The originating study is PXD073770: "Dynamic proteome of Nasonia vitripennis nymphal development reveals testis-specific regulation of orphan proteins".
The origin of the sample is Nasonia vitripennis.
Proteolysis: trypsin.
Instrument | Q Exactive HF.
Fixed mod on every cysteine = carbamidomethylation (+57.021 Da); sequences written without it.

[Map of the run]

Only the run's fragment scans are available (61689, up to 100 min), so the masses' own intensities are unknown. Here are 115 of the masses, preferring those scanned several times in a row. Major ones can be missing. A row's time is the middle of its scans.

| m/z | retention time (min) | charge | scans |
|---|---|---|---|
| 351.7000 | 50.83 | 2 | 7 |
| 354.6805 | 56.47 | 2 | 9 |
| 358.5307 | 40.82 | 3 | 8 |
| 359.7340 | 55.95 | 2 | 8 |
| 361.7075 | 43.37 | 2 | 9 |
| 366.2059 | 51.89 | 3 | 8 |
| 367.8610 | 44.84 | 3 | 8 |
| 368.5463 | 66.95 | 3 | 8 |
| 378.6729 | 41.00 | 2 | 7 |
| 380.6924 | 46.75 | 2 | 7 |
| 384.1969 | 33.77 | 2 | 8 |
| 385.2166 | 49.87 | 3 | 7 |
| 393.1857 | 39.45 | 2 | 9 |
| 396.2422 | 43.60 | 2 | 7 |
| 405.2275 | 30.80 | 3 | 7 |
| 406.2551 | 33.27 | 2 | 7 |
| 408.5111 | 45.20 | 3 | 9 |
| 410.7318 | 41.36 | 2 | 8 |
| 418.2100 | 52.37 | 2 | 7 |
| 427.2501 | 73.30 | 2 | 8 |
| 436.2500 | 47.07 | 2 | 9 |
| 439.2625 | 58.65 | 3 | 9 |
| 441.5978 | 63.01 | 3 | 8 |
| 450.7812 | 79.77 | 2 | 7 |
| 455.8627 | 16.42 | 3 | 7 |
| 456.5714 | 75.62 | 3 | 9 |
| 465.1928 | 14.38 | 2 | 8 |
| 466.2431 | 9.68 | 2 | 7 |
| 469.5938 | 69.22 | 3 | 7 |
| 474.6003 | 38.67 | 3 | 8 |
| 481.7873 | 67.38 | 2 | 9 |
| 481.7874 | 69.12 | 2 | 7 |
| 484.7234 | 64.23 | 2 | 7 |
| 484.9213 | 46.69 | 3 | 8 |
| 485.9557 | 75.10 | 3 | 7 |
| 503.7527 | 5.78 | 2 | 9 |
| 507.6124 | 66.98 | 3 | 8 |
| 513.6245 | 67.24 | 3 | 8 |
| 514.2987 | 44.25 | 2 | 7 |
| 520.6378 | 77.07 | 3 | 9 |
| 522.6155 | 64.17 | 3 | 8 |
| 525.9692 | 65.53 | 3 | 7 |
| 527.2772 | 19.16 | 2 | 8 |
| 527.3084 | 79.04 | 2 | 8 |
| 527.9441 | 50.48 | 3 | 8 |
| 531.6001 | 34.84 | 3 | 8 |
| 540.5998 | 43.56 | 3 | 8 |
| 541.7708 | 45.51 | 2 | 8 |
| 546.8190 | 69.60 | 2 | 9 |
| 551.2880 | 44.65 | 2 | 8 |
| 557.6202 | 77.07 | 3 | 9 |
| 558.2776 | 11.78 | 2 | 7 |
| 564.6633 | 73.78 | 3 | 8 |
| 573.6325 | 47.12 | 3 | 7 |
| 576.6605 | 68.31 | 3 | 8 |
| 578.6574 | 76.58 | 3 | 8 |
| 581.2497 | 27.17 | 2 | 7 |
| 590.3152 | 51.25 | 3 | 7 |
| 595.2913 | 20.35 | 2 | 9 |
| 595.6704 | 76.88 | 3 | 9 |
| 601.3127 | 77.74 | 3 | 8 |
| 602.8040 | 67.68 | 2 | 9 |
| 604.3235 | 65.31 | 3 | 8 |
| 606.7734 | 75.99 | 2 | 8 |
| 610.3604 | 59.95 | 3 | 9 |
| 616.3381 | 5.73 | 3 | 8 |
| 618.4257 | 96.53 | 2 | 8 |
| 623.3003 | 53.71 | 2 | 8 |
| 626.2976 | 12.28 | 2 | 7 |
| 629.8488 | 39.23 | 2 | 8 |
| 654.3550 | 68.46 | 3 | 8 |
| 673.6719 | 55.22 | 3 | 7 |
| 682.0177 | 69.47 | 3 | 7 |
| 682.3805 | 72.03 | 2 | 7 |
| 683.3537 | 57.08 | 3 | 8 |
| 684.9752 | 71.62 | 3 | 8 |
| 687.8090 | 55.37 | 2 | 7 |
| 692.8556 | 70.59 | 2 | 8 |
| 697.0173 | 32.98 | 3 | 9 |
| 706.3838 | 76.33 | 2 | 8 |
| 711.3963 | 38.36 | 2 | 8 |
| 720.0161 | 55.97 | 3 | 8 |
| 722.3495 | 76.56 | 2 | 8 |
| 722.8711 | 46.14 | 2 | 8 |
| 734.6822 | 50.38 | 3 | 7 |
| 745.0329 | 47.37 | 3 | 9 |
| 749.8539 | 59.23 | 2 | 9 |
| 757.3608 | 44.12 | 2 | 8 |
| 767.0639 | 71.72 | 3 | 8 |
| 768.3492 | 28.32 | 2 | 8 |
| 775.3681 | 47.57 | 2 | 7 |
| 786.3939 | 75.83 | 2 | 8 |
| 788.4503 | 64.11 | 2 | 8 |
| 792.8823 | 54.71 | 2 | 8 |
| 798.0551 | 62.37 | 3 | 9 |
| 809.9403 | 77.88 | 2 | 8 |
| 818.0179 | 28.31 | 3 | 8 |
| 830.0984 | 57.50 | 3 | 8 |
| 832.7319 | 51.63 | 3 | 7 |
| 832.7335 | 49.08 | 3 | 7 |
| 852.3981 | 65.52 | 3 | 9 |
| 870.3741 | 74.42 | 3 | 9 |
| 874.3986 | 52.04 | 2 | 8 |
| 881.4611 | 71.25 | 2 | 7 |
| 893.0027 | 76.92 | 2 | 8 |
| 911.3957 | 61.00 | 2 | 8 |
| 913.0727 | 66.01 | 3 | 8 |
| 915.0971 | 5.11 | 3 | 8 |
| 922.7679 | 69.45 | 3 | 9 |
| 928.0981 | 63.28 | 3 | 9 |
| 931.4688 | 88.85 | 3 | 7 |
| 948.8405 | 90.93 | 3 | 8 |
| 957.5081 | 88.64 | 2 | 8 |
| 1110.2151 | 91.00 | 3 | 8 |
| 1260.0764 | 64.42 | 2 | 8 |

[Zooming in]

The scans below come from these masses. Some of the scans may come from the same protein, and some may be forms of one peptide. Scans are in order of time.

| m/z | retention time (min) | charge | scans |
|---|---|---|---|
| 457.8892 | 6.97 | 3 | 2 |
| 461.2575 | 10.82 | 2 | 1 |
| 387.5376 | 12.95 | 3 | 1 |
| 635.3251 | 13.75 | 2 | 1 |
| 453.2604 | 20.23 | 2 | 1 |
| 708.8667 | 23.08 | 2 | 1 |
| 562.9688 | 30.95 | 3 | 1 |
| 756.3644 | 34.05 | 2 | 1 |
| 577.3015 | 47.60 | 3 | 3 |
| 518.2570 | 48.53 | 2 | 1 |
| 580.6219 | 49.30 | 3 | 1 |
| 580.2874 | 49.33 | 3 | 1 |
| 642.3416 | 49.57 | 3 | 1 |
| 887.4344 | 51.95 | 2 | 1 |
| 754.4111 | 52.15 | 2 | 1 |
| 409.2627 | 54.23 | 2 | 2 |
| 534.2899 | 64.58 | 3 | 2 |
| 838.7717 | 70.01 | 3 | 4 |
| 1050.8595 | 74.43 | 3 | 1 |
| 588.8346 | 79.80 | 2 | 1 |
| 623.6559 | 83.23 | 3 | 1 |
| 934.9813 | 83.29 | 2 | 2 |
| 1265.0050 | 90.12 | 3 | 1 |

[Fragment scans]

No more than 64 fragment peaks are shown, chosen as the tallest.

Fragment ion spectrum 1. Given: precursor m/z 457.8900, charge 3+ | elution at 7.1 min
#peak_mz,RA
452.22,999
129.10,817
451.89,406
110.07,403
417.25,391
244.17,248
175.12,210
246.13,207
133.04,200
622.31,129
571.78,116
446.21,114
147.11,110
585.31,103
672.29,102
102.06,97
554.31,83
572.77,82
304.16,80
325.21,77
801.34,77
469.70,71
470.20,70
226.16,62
Identified fragments: 452.22 = parent-NH3^3; 451.89 = parent-H2O^3; 110.07 = Imm-H; 417.25 = y3; 175.12 = y1; 622.31 = y10^2; 571.78 = y9^2; 672.29 = b6-NH3; 102.06 = Imm-E; 554.31 = y4; 304.16 = y2; 801.34 = b7-NH3; 469.70 = b8-NH3^2
Call: QTSRSEEHIER 0.99

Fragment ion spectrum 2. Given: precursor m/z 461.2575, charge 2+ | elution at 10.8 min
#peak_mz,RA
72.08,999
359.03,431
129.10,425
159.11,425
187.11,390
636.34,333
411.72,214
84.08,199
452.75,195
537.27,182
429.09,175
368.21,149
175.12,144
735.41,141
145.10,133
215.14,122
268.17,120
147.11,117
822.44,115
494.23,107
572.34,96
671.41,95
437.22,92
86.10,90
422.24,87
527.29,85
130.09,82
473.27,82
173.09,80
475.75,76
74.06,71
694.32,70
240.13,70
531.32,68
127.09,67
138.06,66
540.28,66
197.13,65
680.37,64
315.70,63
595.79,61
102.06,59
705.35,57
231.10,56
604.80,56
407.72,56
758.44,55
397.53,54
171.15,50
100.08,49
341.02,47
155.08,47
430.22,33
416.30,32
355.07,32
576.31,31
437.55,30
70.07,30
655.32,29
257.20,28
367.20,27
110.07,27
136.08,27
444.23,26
Identified fragments: 72.08 = Imm-V; 129.10 = y1-H2O; 159.11 = a2; 187.11 = b2; 636.34 = y5; 411.72 = y7^2; 84.08 = Imm-K-NH3; 537.27 = y4; 368.21 = y6^2; 735.41 = y6; 268.17 = b3-H2O; 147.11 = y1; 822.44 = y7; 572.34 = y5-CH4SO; 671.41 = y6-CH4SO; 422.24 = y3; 130.09 = y1-NH3; 473.27 = y4-CH4SO; 758.44 = y7-CH4SO; 257.20 = y2-H2O
Call: VSVVDM[+15.9949]KK 0.99

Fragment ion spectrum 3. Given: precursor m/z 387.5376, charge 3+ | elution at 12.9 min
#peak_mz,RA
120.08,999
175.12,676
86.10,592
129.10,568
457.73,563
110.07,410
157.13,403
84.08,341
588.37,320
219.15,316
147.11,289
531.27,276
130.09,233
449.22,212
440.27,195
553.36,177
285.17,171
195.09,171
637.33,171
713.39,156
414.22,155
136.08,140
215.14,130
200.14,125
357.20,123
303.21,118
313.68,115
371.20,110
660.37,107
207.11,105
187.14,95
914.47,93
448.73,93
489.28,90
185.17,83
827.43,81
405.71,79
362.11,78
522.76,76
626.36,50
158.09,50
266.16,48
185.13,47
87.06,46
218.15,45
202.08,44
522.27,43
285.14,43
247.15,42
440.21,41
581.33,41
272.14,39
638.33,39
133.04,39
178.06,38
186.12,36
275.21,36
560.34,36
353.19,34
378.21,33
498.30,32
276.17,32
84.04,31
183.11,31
Identified fragments: 120.08 = Imm-F; 175.12 = y1; 86.10 = Imm-L/I; 457.73 = y7^2; 110.07 = Imm-H; 84.08 = Imm-K-NH3; 219.15 = a2; 531.27 = y8^2; 449.22 = y7-NH3^2; 440.27 = y3; 553.36 = y4; 713.39 = y5; 414.22 = y6^2; 357.20 = y5^2; 303.21 = y2; 914.47 = y7; 448.73 = y7-H2O^2; 827.43 = y6; 405.71 = y6-NH3^2; 362.11 = internal SNC; 522.76 = y8-NH3^2; 158.09 = y1-NH3; 266.16 = internal HK; 87.06 = Imm-N; 202.08 = internal SN; 522.27 = y8-H2O^2; 247.15 = b2; 133.04 = Imm-C(cam)
Call: VFSNCIHKR 0.99

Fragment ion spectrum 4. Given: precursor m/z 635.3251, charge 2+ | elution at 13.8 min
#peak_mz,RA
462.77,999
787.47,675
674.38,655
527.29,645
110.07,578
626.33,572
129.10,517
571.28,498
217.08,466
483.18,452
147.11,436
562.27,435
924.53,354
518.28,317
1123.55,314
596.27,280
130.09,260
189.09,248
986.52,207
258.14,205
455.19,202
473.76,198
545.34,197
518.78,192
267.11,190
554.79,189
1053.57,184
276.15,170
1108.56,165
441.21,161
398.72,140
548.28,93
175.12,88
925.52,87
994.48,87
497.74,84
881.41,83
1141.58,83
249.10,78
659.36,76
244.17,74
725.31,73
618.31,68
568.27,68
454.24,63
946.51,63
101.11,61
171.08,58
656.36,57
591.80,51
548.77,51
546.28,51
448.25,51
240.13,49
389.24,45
Identified fragments: 462.77 = y7^2; 787.47 = y6; 674.38 = y5; 527.29 = y8^2; 110.07 = Imm-H; 129.10 = y1-H2O; 217.08 = b2; 483.18 = b4; 147.11 = y1; 562.27 = b9^2; 924.53 = y7; 518.28 = y8-H2O^2; 1123.55 = b9; 596.27 = b5; 130.09 = y1-NH3; 189.09 = a2; 258.14 = y2-H2O; 455.19 = a4; 545.34 = y4; 518.78 = y8-NH3^2; 267.11 = internal EH; 1053.57 = y8; 276.15 = y2; 441.21 = b7^2; 994.48 = b8; 497.74 = b8^2; 881.41 = b7; 249.10 = internal EH-H2O; 725.31 = b6; 568.27 = a5; 101.11 = Imm-K; 591.80 = y9^2; 389.24 = y3
Call: SEEHIERIEK 0.99

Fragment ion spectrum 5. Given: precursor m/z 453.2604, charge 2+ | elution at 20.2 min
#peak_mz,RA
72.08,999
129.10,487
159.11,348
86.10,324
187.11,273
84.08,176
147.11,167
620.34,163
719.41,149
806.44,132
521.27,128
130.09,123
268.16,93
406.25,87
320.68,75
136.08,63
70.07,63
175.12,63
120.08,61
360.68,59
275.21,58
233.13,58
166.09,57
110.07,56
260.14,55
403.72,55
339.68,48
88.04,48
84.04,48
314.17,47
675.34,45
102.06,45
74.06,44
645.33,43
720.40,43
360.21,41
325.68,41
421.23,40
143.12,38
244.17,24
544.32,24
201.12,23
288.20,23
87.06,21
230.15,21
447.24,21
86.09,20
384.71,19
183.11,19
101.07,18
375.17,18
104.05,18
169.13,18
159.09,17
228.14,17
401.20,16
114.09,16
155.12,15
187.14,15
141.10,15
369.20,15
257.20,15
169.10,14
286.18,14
Relative to scan 2, this peptide measures about 15.99 Da lighter. The peaks in common include scan 2's b2 and y1. Shifted by that mass, divided by the ion's charge: that scan's y3 to 406.25, y4 to 521.27, y5 to 620.34, y6 to 719.41, y6^2 to 360.21.
Identified fragments: 72.08 = Imm-V; 129.10 = y1-H2O; 159.11 = a2; 187.11 = b2; 84.08 = Imm-K-NH3; 147.11 = y1; 620.34 = y5; 719.41 = y6; 806.44 = y7; 521.27 = y4; 130.09 = y1-NH3; 268.16 = b3-H2O; 406.25 = y3; 275.21 = y2; 260.14 = internal MK; 403.72 = y7^2; 88.04 = Imm-D; 314.17 = internal VVD; 360.21 = y6^2; 375.17 = internal DMK; 104.05 = Imm-M; 401.20 = internal SVVD; 257.20 = y2-H2O; 169.10 = b2-H2O; 286.18 = b3
Call: VSVVDMKK 0.99

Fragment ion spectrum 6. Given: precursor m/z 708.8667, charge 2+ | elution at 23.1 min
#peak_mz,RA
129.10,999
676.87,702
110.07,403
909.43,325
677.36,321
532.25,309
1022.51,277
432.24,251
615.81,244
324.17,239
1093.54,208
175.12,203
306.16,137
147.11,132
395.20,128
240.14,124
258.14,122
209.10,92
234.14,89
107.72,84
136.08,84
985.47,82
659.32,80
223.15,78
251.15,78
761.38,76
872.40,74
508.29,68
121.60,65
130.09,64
Identified fragments: 129.10 = y1-H2O; 110.07 = Imm-H; 909.43 = y8; 1022.51 = y9; 432.24 = y4; 615.81 = y11^2; 324.17 = b3; 1093.54 = y10; 306.16 = b3-H2O; 147.11 = y1; 395.20 = b4; 209.10 = internal HA; 234.14 = y2; 136.08 = Imm-Y; 985.47 = b9; 659.32 = y12^2; 508.29 = b5; 130.09 = y1-NH3
Call: VSHALYEANPTSK 0.90

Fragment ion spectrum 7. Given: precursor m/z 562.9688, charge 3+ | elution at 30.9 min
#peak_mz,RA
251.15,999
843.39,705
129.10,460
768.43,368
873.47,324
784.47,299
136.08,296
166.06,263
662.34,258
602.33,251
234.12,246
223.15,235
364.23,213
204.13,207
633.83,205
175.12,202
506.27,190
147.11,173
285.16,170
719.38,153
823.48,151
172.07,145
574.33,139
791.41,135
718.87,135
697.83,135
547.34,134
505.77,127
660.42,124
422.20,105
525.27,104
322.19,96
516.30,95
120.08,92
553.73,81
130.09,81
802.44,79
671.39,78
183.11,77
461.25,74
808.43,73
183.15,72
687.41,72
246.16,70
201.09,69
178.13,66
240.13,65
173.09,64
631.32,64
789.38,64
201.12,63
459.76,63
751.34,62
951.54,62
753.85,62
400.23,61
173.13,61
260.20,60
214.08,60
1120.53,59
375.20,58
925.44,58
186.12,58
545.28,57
Identified fragments: 251.15 = b2; 129.10 = y1-H2O; 768.43 = y7; 662.34 = y13^2; 223.15 = a2; 364.23 = b3; 204.13 = y2; 633.83 = y12^2; 147.11 = y1; 719.38 = y14^2 isotope; 574.33 = y5; 791.41 = b8; 718.87 = y14^2; 525.27 = y15^3; 130.09 = y1-NH3; 671.39 = y6; 186.12 = y2-H2O
Call: LHLGPGSEQPPRVDGK 0.99
Likely co-fragmented peptide: SSGAYIFRPK/2 at m/z 563.31, with 547.34 = y4; 660.42 = y5; 823.48 = y6; 951.54 = y8

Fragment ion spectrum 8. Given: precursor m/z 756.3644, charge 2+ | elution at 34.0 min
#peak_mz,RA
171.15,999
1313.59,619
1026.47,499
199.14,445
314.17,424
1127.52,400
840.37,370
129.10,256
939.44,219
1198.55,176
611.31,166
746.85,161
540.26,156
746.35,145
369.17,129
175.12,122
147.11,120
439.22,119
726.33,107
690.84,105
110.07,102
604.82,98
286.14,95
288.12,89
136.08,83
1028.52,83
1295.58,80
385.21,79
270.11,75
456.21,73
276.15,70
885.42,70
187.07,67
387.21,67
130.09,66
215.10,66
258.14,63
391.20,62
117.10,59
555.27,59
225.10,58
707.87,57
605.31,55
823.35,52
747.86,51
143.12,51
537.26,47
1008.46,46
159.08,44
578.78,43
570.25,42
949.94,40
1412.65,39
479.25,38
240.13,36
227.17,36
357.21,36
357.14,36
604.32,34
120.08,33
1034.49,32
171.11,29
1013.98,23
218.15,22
Identified fragments: 171.15 = a2; 1313.59 = y12; 1026.47 = y9; 199.14 = b2; 314.17 = b3; 1127.52 = y10; 840.37 = y7; 129.10 = y1-H2O; 939.44 = y8; 1198.55 = y11; 611.31 = y5; 540.26 = y4; 147.11 = y1; 439.22 = y3; 726.33 = y6; 286.14 = internal VDA; 288.12 = internal DAT; 136.08 = Imm-Y; 1295.58 = y12-H2O; 385.21 = b4; 270.11 = internal DAT-H2O; 276.15 = y2; 187.07 = internal DA; 130.09 = y1-NH3; 215.10 = internal VD; 258.14 = y2-H2O; 555.27 = b6-H2O; 823.35 = y7-NH3; 1008.46 = y9-H2O; 159.08 = internal DA-CO; 1412.65 = y13; 357.21 = a4
Call: VVDATSVNDATYEK 0.99

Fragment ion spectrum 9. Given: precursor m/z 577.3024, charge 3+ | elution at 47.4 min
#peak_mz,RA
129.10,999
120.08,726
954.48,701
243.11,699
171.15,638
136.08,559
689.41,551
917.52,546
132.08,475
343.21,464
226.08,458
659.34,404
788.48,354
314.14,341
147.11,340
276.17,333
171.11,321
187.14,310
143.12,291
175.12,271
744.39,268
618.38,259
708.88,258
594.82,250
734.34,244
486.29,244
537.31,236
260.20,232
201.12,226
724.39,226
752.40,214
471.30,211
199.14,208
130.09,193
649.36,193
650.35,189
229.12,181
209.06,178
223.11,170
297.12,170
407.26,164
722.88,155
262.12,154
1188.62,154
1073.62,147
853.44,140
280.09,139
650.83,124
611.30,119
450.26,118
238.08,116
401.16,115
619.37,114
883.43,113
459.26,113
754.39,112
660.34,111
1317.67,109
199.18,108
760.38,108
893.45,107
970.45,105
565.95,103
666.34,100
Identified fragments: 120.08 = Imm-F; 243.11 = b2; 689.41 = y6; 917.52 = y8; 343.21 = y3; 226.08 = b2-NH3; 659.34 = y12^2; 788.48 = y7; 314.14 = b3; 276.17 = internal FK; 171.11 = internal AV; 143.12 = internal AV-CO; 175.12 = y1; 744.39 = y14^2; 708.88 = y13^2; 594.82 = y11^2; 537.31 = y10^2; 201.12 = internal VE-CO; 471.30 = y4; 650.35 = y12-H2O^2; 229.12 = internal VE; 297.12 = b3-NH3; 1188.62 = y11; 1073.62 = y10; 650.83 = y12-NH3^2; 450.26 = y8-H2O^2; 401.16 = internal VEDG; 459.26 = y8^2; 1317.67 = y12
Call: NQAVEDGVEVAFKPAR 0.99

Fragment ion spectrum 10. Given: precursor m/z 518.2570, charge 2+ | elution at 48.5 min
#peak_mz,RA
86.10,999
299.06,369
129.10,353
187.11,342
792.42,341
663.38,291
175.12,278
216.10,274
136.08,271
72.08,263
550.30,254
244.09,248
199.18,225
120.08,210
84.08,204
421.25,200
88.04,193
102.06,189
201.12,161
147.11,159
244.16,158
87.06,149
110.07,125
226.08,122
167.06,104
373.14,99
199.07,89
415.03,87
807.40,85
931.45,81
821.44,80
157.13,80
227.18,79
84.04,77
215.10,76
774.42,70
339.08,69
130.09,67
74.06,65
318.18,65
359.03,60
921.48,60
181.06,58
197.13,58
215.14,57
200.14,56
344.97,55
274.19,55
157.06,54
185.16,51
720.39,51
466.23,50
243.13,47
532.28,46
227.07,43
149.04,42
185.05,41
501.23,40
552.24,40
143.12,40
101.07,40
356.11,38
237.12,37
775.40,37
Identified fragments: 86.10 = Imm-L/I; 792.42 = y6; 663.38 = y5; 175.12 = y1; 216.10 = a2; 72.08 = Imm-V; 550.30 = y4; 244.09 = b2; 120.08 = Imm-F; 421.25 = y3; 102.06 = Imm-E; 87.06 = a1; 226.08 = b2-H2O; 373.14 = b3; 84.04 = Imm-E-H2O; 774.42 = y6-H2O; 215.14 = internal EL-CO; 274.19 = y2; 243.13 = internal EL; 532.28 = y4-H2O; 227.07 = b2-NH3; 356.11 = b3-NH3; 775.40 = y6-NH3
Call: NEELEFVR 0.99

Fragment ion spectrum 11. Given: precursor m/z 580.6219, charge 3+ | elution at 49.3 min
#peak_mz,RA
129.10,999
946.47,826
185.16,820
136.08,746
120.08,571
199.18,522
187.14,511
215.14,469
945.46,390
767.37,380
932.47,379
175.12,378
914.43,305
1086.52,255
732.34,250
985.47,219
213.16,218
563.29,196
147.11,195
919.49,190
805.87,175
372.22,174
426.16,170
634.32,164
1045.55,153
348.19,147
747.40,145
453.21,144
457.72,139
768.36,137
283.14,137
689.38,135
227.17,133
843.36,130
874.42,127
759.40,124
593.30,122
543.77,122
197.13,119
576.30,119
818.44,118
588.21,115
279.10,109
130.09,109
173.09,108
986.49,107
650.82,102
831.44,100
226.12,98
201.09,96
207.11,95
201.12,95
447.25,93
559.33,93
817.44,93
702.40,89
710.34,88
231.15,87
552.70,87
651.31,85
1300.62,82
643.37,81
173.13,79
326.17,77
Identified fragments: 136.08 = Imm-Y; 120.08 = Imm-F; 767.37 = y6; 175.12 = y1; 914.43 = y7; 1086.52 = y9; 732.34 = y12^2; 985.47 = y8; 563.29 = y4-H2O; 805.87 = y13^2; 426.16 = internal FYD; 453.21 = y3; 457.72 = y7^2; 593.30 = y10^2; 543.77 = y9^2; 650.82 = y11^2; 710.34 = y5; 1300.62 = y11
Call: KFYDVTAFGEKYDR via the M+1 peak 0.99

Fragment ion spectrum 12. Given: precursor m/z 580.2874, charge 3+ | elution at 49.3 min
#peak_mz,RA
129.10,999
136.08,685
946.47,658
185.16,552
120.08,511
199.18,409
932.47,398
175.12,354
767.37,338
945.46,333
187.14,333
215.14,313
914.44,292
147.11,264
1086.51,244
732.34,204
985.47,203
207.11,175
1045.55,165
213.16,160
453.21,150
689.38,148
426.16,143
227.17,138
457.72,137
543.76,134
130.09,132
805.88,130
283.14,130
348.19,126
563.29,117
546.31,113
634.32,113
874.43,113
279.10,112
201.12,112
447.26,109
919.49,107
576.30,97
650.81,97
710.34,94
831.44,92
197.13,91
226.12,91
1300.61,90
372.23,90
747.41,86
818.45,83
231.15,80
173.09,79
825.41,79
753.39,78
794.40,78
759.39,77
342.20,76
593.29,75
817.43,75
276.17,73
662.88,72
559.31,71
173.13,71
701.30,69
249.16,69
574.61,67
Identified fragments: 136.08 = Imm-Y; 120.08 = Imm-F; 175.12 = y1; 767.37 = y6; 914.44 = y7; 1086.51 = y9; 732.34 = y12^2; 985.47 = y8; 453.21 = y3; 426.16 = internal FYD; 457.72 = y7^2; 543.76 = y9^2; 805.88 = y13^2; 563.29 = y4-H2O; 650.81 = y11^2; 710.34 = y5; 1300.61 = y11; 825.41 = b7; 593.29 = y10^2; 276.17 = b2; 574.61 = parent-NH3^3
Call: KFYDVTAFGEKYDR 0.99

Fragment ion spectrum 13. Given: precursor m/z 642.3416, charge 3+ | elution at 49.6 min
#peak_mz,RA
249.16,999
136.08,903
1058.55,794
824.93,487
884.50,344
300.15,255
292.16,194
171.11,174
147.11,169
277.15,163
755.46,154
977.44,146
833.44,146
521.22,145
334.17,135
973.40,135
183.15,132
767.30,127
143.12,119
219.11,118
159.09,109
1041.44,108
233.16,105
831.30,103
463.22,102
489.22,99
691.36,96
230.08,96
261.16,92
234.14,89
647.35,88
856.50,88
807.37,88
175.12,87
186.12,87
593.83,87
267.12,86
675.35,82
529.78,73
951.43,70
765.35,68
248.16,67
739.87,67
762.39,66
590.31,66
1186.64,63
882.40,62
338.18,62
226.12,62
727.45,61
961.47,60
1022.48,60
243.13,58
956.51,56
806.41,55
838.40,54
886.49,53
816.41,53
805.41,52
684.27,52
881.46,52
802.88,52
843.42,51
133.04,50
Identified fragments: 249.16 = a2; 136.08 = Imm-Y; 1058.55 = y11; 824.93 = y16^2; 300.15 = internal GLE; 292.16 = internal YK; 171.11 = internal IG; 147.11 = y1; 277.15 = b2; 833.44 = y9; 334.17 = b3; 143.12 = internal IG-CO; 463.22 = internal GLEY; 691.36 = y7; 234.14 = y2; 593.83 = y12^2; 675.35 = y13^2; 529.78 = y11^2; 739.87 = y14^2; 762.39 = y8; 590.31 = y6; 1186.64 = y12; 226.12 = internal PQ; 243.13 = internal LE; 816.41 = y9-NH3
Call: YIGLEYKPQAATGEGLSK 0.99

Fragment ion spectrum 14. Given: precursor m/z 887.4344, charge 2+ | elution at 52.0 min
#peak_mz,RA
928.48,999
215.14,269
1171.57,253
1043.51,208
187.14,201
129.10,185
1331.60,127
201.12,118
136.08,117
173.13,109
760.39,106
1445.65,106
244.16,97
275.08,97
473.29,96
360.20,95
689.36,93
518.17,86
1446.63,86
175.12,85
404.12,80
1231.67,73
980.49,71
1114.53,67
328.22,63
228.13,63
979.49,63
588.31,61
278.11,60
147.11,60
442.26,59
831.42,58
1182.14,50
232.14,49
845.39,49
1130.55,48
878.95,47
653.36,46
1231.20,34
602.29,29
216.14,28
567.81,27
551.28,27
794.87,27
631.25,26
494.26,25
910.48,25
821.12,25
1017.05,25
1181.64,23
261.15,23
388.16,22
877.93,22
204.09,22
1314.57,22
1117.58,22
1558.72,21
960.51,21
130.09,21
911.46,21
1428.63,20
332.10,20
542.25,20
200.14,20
Identified fragments: 928.48 = y9; 215.14 = b2; 1171.57 = y12; 1043.51 = y10; 187.14 = a2; 1331.60 = y13; 760.39 = y7; 1445.65 = y14; 275.08 = internal NC; 473.29 = y4; 360.20 = y3; 689.36 = y6; 175.12 = y1; 404.12 = internal CGAD; 1114.53 = y11; 328.22 = b3; 228.13 = internal LN; 588.31 = y5; 442.26 = b4; 831.42 = y8; 232.14 = y2; 845.39 = b8; 602.29 = b5; 910.48 = y9-H2O; 388.16 = internal LNC; 877.93 = parent-H2O^2; 1314.57 = y13-NH3; 1558.72 = y15; 911.46 = y9-NH3; 1428.63 = y14-NH3; 332.10 = internal NCG; 200.14 = internal LN-CO
Call: TLLNCGADPAATDIQGR via the M+1 peak 0.99

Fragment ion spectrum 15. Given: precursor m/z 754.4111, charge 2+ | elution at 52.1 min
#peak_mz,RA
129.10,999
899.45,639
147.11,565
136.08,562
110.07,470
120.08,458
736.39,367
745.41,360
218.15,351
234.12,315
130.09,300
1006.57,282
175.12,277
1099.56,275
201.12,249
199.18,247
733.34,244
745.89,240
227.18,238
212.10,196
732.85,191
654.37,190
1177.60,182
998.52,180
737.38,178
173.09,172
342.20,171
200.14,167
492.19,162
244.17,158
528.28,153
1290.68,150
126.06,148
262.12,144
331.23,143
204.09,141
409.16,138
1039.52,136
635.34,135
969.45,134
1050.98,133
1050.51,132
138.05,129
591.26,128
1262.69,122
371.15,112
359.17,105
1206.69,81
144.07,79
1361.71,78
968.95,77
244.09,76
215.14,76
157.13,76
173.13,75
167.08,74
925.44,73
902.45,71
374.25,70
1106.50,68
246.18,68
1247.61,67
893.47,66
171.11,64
Identified fragments: 129.10 = y1-H2O; 147.11 = y1; 136.08 = Imm-Y; 745.41 = parent-H2O^2; 218.15 = y2; 130.09 = y1-NH3; 1006.57 = y8; 201.12 = y2-NH3; 745.89 = parent-NH3^2; 654.37 = y11^2; 1177.60 = b10; 173.09 = a2; 342.20 = internal ILD; 200.14 = y2-H2O; 1290.68 = b11; 331.23 = y3; 371.15 = b4-H2O; 1206.69 = y10; 1361.71 = b12; 893.47 = y7
Call: EATSILDRYQLAK 0.99

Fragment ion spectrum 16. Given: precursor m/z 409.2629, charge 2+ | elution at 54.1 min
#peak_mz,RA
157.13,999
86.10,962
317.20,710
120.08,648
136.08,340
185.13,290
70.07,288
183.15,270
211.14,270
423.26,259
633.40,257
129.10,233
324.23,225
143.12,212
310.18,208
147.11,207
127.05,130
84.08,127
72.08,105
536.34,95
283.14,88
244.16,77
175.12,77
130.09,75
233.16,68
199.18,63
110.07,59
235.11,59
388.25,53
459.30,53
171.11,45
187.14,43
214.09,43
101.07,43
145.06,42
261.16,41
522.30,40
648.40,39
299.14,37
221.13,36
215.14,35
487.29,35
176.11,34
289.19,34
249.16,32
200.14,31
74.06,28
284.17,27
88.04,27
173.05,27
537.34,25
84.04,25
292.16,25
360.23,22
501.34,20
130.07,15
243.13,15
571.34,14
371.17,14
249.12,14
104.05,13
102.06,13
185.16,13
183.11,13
Identified fragments: 157.13 = a2; 86.10 = Imm-L/I; 317.20 = y5^2; 136.08 = Imm-Y; 185.13 = b2; 70.07 = Imm-P; 183.15 = internal LP-CO; 211.14 = internal LP; 423.26 = y3; 633.40 = y5; 129.10 = y1-H2O; 324.23 = internal LPI; 310.18 = y2; 147.11 = y1; 84.08 = Imm-K-NH3; 536.34 = y4; 130.09 = y1-NH3; 487.29 = internal PILY; 292.16 = y2-H2O
Call: ALPILYK 0.98
Likely co-fragmented peptide: GIFIVAAK/2 at m/z 409.76, with 171.11 = b2; 289.19 = y3; 388.25 = y4; 501.34 = y5; 648.40 = y6

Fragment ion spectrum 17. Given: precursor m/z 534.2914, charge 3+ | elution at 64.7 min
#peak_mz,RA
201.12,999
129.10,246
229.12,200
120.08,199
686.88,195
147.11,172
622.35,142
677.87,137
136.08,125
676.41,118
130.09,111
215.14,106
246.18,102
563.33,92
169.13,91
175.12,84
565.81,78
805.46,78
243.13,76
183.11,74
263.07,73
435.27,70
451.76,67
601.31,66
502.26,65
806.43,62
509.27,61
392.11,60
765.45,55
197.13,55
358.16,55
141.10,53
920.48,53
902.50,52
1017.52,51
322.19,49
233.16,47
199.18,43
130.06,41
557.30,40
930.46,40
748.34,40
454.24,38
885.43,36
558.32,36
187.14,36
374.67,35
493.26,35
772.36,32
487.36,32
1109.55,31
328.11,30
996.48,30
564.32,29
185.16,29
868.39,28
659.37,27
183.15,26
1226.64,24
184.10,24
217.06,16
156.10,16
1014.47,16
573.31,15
Identified fragments: 201.12 = a2; 129.10 = y1-H2O; 229.12 = b2; 686.88 = y11^2; 147.11 = y1; 622.35 = y10^2; 677.87 = y11-H2O^2; 136.08 = Imm-Y; 130.09 = y1-NH3; 215.14 = internal LE-CO; 246.18 = y2; 565.81 = y9^2; 243.13 = internal LE; 451.76 = y7^2; 509.27 = y8^2; 765.45 = y6; 358.16 = b3; 1017.52 = y8; 557.30 = y9-NH3^2; 487.36 = y4
Call: DLELLDHYDKIVK 0.99
Likely co-fragmented peptide: M[+15.9949]DELQLFR/2 at m/z 534.26, with 175.12 = y1; 263.07 = b2; 322.19 = y2; 392.11 = b3; 435.27 = y3; 676.41 = y5; 805.46 = y6; 920.48 = y7

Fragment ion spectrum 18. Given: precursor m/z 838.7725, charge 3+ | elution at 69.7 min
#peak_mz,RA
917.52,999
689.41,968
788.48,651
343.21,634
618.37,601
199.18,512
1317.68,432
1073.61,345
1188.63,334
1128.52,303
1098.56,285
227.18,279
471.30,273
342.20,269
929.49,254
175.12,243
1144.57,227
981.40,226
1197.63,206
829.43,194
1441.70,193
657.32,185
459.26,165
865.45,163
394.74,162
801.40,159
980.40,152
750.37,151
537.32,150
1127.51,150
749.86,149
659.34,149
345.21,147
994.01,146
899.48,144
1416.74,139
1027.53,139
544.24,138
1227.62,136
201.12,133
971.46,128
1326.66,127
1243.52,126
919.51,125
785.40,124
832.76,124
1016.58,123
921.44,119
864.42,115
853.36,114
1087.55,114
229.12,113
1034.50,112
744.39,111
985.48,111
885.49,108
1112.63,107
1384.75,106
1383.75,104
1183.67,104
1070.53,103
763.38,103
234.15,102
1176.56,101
Compared with scan 9, this peptide measures about 784.41 Da heavier. Shared peaks include that scan's y8, y8^2, y10, y10^2, y11, y12, y12^2 and y14^2. Moved by the same mass: that scan's b2 to 1027.53 (b8 here), b3 to 1098.56 (b9 here).
Identified fragments: 917.52 = y8; 689.41 = y6; 788.48 = y7; 343.21 = y3; 618.37 = y5; 199.18 = a2; 1317.68 = y12; 1073.61 = y10; 1188.63 = y11; 1098.56 = b9; 227.18 = b2; 471.30 = y4; 342.20 = b3; 929.49 = y17^2; 175.12 = y1; 1144.57 = y20^2; 1197.63 = b10; 1441.70 = b12; 657.32 = b5; 459.26 = y8^2; 865.45 = y16^2; 394.74 = y7^2; 537.32 = y10^2; 749.86 = b13^2; 659.34 = y12^2; 345.21 = y6^2; 994.01 = y18^2; 1416.74 = y13; 1027.53 = b8; 544.24 = internal LDWE; 201.12 = internal LD-CO; 1326.66 = b11; 832.76 = parent-H2O^3; 1016.58 = y9; 229.12 = internal LD; 744.39 = y14^2; 763.38 = y20^3
Call: ILDWEKNQAVEDGVEVAFKPAR 0.99

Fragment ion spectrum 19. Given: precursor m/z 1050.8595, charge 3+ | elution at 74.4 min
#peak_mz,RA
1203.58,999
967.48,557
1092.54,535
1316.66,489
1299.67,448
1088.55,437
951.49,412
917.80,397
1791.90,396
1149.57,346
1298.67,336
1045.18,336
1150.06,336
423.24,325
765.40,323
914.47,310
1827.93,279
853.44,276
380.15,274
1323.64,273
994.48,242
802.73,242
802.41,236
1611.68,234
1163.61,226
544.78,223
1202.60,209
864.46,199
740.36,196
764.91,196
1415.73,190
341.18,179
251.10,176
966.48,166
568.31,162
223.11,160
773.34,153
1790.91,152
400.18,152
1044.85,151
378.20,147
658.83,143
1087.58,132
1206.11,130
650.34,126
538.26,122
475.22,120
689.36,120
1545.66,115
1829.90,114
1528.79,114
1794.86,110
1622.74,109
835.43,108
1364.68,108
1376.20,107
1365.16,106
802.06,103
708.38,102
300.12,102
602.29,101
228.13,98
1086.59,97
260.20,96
Identified fragments: 1203.58 = y10; 967.48 = b9; 1092.54 = y19^2; 1316.66 = y11; 1088.55 = y9; 951.49 = y8; 1149.57 = y20^2; 1045.18 = parent-NH3^3; 423.24 = y3; 765.40 = y6; 914.47 = y16^2; 1827.93 = y16; 853.44 = b8; 1323.64 = b12; 994.48 = y17^2; 1163.61 = b11; 544.78 = y9^2; 864.46 = y7; 740.36 = b7; 764.91 = y13^2; 1415.73 = y12; 341.18 = internal PDK; 568.31 = internal PDKIN; 400.18 = b4; 1044.85 = parent-H2O^3; 658.83 = y11^2; 1206.11 = y21^2; 538.26 = y4; 1528.79 = y13; 1622.74 = b15; 835.43 = b8-H2O; 1364.68 = b25^2; 1376.20 = y24^2; 708.38 = y12^2; 300.12 = internal PSD; 602.29 = y10^2; 228.13 = b2
Call: LNGDPDKINPVCPSDLVIDHSVQVDFTR 0.99

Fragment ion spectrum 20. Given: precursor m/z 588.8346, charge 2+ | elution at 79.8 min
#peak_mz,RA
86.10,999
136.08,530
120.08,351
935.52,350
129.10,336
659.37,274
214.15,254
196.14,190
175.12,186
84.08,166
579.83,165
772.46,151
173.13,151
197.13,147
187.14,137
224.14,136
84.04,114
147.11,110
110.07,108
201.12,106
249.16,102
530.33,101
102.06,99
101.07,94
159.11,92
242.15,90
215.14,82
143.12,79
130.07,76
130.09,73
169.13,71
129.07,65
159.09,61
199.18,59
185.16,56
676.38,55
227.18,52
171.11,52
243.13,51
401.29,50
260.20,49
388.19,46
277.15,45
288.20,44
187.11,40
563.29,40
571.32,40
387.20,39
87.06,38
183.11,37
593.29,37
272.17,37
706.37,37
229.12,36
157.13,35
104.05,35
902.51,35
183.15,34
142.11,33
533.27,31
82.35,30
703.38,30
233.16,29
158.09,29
Identified fragments: 86.10 = Imm-L/I; 136.08 = Imm-Y; 935.52 = y7; 659.37 = y5; 214.15 = a2; 175.12 = y1; 579.83 = parent-H2O^2; 772.46 = y6; 224.14 = b2-H2O; 84.04 = Imm-E-H2O; 249.16 = internal IY-CO; 530.33 = y4; 102.06 = Imm-E; 101.07 = a1; 242.15 = b2; 215.14 = internal IE-CO; 199.18 = internal LL-CO; 227.18 = internal LL; 243.13 = internal IE; 401.29 = y3; 388.19 = b3-NH3; 277.15 = internal IY; 288.20 = y2; 387.20 = b3-H2O; 158.09 = y1-NH3
Call: QIYIEELLR 0.99

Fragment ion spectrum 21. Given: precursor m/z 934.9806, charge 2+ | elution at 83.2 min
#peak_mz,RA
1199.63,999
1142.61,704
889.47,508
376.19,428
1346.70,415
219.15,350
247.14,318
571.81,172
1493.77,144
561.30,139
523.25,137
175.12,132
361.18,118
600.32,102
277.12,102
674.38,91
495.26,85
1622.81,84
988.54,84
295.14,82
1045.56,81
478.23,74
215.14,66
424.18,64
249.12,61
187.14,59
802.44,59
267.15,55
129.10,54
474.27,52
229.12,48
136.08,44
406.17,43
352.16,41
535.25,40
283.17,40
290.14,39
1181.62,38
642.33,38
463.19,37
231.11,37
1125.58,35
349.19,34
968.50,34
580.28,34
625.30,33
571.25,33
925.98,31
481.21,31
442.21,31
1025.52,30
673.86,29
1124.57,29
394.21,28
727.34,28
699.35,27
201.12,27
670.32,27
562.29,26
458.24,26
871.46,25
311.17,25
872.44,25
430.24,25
Identified fragments: 1199.63 = y12; 1142.61 = y11; 889.47 = y8; 376.19 = b3; 1346.70 = y13; 219.15 = a2; 247.14 = b2; 571.81 = y11^2; 1493.77 = y14; 561.30 = y5; 523.25 = b4; 175.12 = y1; 361.18 = y3; 600.32 = y12^2; 277.12 = internal EF; 674.38 = y6; 495.26 = a4; 1622.81 = y15; 988.54 = y9; 295.14 = internal FF; 1045.56 = y10; 424.18 = internal EFF; 249.12 = internal EF-CO; 802.44 = y7; 267.15 = internal FF-CO; 474.27 = y4; 229.12 = internal VE; 352.16 = internal FFG; 290.14 = y2; 1181.62 = y12-H2O; 642.33 = a5; 1125.58 = y11-NH3; 925.98 = parent-H2O^2; 481.21 = internal EFFG; 673.86 = y13^2; 727.34 = b6; 201.12 = internal LS; 670.32 = b5; 871.46 = y8-H2O; 311.17 = internal GPGV; 872.44 = y8-NH3
Call: FVEFFGPGVSQLSIADR 0.99

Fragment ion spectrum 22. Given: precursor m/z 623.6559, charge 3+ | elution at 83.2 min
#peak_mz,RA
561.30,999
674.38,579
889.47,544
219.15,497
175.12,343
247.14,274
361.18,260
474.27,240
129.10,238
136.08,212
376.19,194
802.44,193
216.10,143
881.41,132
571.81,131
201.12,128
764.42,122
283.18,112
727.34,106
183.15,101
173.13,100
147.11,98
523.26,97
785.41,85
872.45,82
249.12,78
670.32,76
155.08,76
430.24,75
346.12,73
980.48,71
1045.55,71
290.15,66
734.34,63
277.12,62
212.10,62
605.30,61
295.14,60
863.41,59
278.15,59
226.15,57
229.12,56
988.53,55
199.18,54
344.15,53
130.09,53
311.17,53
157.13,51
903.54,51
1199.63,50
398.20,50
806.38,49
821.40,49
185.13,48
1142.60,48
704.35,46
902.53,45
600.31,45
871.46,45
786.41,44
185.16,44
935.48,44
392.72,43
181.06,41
The same neutral mass as scan 21, in a different charge state and at about the same time. The peaks in common include that scan's y7, y8, y9, y10, y11, y11^2, y12 and y12^2.
Identified fragments: 561.30 = y5; 674.38 = y6; 889.47 = y8; 219.15 = a2; 175.12 = y1; 247.14 = b2; 361.18 = y3; 474.27 = y4; 376.19 = b3; 802.44 = y7; 216.10 = internal SQ; 881.41 = b8; 571.81 = y11^2; 201.12 = internal LS; 727.34 = b6; 173.13 = internal LS-CO; 523.26 = b4; 785.41 = y7-NH3; 872.45 = y8-NH3; 249.12 = internal EF-CO; 670.32 = b5; 155.08 = internal GP; 980.48 = b9; 1045.55 = y10; 290.15 = y2; 277.12 = internal EF; 212.10 = internal GPG; 295.14 = internal FF; 863.41 = b8-H2O; 229.12 = internal VE; 988.53 = y9; 344.15 = y3-NH3; 311.17 = internal GPGV; 157.13 = internal IA-CO; 1199.63 = y12; 806.38 = b7-H2O; 185.13 = internal IA; 1142.60 = y11; 600.31 = y12^2; 871.46 = y8-H2O; 392.72 = y7-H2O^2
Call: FVEFFGPGVSQLSIADR 0.99

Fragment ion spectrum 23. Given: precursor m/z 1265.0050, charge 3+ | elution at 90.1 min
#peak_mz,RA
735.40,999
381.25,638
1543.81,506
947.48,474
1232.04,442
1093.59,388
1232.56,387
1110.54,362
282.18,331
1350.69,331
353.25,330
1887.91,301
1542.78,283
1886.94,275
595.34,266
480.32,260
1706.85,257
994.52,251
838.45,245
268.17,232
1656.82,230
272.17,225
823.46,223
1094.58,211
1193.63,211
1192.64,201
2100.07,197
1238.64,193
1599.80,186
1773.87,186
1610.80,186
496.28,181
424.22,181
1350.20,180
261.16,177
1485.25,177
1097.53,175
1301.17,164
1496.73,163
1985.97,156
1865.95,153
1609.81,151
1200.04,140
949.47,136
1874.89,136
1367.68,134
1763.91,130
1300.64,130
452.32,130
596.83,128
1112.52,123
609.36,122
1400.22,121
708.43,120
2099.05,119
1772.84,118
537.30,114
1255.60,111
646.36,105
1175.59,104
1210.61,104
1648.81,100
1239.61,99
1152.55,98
Identified fragments: 735.40 = y6; 381.25 = b4; 947.48 = y8; 1093.59 = b11; 1110.54 = y9; 282.18 = internal PAL; 1350.69 = y23^2 isotope; 353.25 = a4; 1542.78 = y27^2; 1886.94 = y15; 595.34 = b6; 480.32 = b5; 994.52 = b10; 268.17 = b3; 1656.82 = y29^2; 823.46 = b8; 1192.64 = b12; 1238.64 = y10; 1610.80 = y13 isotope; 496.28 = internal PALVD; 424.22 = y3; 1350.20 = y23^2; 261.16 = y2; 1485.25 = y26^2; 1496.73 = y12; 1985.97 = y16; 1609.81 = y13; 1367.68 = y11; 1300.64 = y22^2; 452.32 = a5; 609.36 = internal PALVDL; 708.43 = b7; 2099.05 = y17; 1772.84 = y14; 537.30 = y4
Call: VPALVDLDGNVVVDSTVIVNYLEEKYPDPTLYNK via the M+1 peak 0.90

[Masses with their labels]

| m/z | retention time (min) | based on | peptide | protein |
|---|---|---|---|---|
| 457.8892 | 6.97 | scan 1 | QTSRSEEHIER | Cytoplasmic aconitate hydratase (A0A7M7TAC9) |
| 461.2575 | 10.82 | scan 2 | VSVVDM[+15.9949]KK | Cytoplasmic aconitate hydratase (A0A7M7TAC9) |
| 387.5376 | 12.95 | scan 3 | VFSNCIHKR | Glutathione-dependent dehydroascorbate reductase (A0A7M6UP48) |
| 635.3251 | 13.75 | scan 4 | SEEHIERIEK | Cytoplasmic aconitate hydratase (A0A7M7TAC9) |
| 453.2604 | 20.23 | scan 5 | VSVVDMKK | Cytoplasmic aconitate hydratase (A0A7M7TAC9) |
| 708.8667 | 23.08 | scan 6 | VSHALYEANPTSK | Beta-hexosaminidase bacterial type N-terminal domain-containing protein (A0A7M7ITR7) |
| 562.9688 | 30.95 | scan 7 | LHLGPGSEQPPRVDGK | Glutathione-dependent dehydroascorbate reductase (A0A7M6UP48) |
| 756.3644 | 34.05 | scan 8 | VVDATSVNDATYEK | Putative hydroxypyruvate isomerase (A0A7M7G975) |
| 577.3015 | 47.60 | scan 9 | NQAVEDGVEVAFKPAR | Cytoplasmic aconitate hydratase (A0A7M7TAC9) |
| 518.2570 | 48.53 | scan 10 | NEELEFVR | Cytoplasmic aconitate hydratase (A0A7M7TAC9) |
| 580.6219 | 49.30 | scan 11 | KFYDVTAFGEKYDR via the M+1 peak | Cytoplasmic aconitate hydratase (A0A7M7TAC9) |
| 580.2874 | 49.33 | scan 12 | KFYDVTAFGEKYDR | Cytoplasmic aconitate hydratase (A0A7M7TAC9) |
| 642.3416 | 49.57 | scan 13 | YIGLEYKPQAATGEGLSK | Putative hydroxypyruvate isomerase (A0A7M7G975) |
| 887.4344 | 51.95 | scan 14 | TLLNCGADPAATDIQGR via the M+1 peak | Beta-hexosaminidase bacterial type N-terminal domain-containing protein (A0A7M7ITR7) |
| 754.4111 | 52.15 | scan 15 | EATSILDRYQLAK | Putative hydroxypyruvate isomerase (A0A7M7G975) |
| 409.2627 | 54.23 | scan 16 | ALPILYK | Glutathione-dependent dehydroascorbate reductase (A0A7M6UP48) |
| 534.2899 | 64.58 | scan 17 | DLELLDHYDKIVK | Glutathione-dependent dehydroascorbate reductase (A0A7M6UP48) |
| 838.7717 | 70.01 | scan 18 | ILDWEKNQAVEDGVEVAFKPAR | Cytoplasmic aconitate hydratase (A0A7M7TAC9) |
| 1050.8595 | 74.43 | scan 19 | LNGDPDKINPVCPSDLVIDHSVQVDFTR | Cytoplasmic aconitate hydratase (A0A7M7TAC9) |
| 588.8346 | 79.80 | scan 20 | QIYIEELLR | Beta-hexosaminidase bacterial type N-terminal domain-containing protein (A0A7M7ITR7) |
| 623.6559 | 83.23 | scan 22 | FVEFFGPGVSQLSIADR | Cytoplasmic aconitate hydratase (A0A7M7TAC9) |
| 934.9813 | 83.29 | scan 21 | FVEFFGPGVSQLSIADR | Cytoplasmic aconitate hydratase (A0A7M7TAC9) |
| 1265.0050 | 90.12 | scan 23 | VPALVDLDGNVVVDSTVIVNYLEEKYPDPTLYNK via the M+1 peak | Glutathione-dependent dehydroascorbate reductase (A0A7M6UP48) |

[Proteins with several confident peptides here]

- Scans 1, 2, 4, 5, 9, 10, 11, 12, 18, 19, 21 and 22: 9 peptides of Cytoplasmic aconitate hydratase (A0A7M7TAC9). These scans cover residues 22-35, 64-85, 110-137, 145-152, 280-296, 325-338 and 383-390 of its 891 residues.
- Scans 3, 7, 16, 17 and 23: 5 peptides of Glutathione-dependent dehydroascorbate reductase (A0A7M6UP48). These scans cover residues 4-19, 68-101, 107-128 and 180-186 of its 239 residues.
- Scans 6, 14 and 20: 3 peptides of Beta-hexosaminidase bacterial type N-terminal domain-containing protein (A0A7M7ITR7). These scans cover residues 113-129, 142-150 and 881-893 of its 992 residues.
- Scans 8, 13 and 15: 3 peptides of Putative hydroxypyruvate isomerase (100117959, A0A7M7G975). These scans cover residues 16-28, 112-125 and 238-255 of its 264 residues.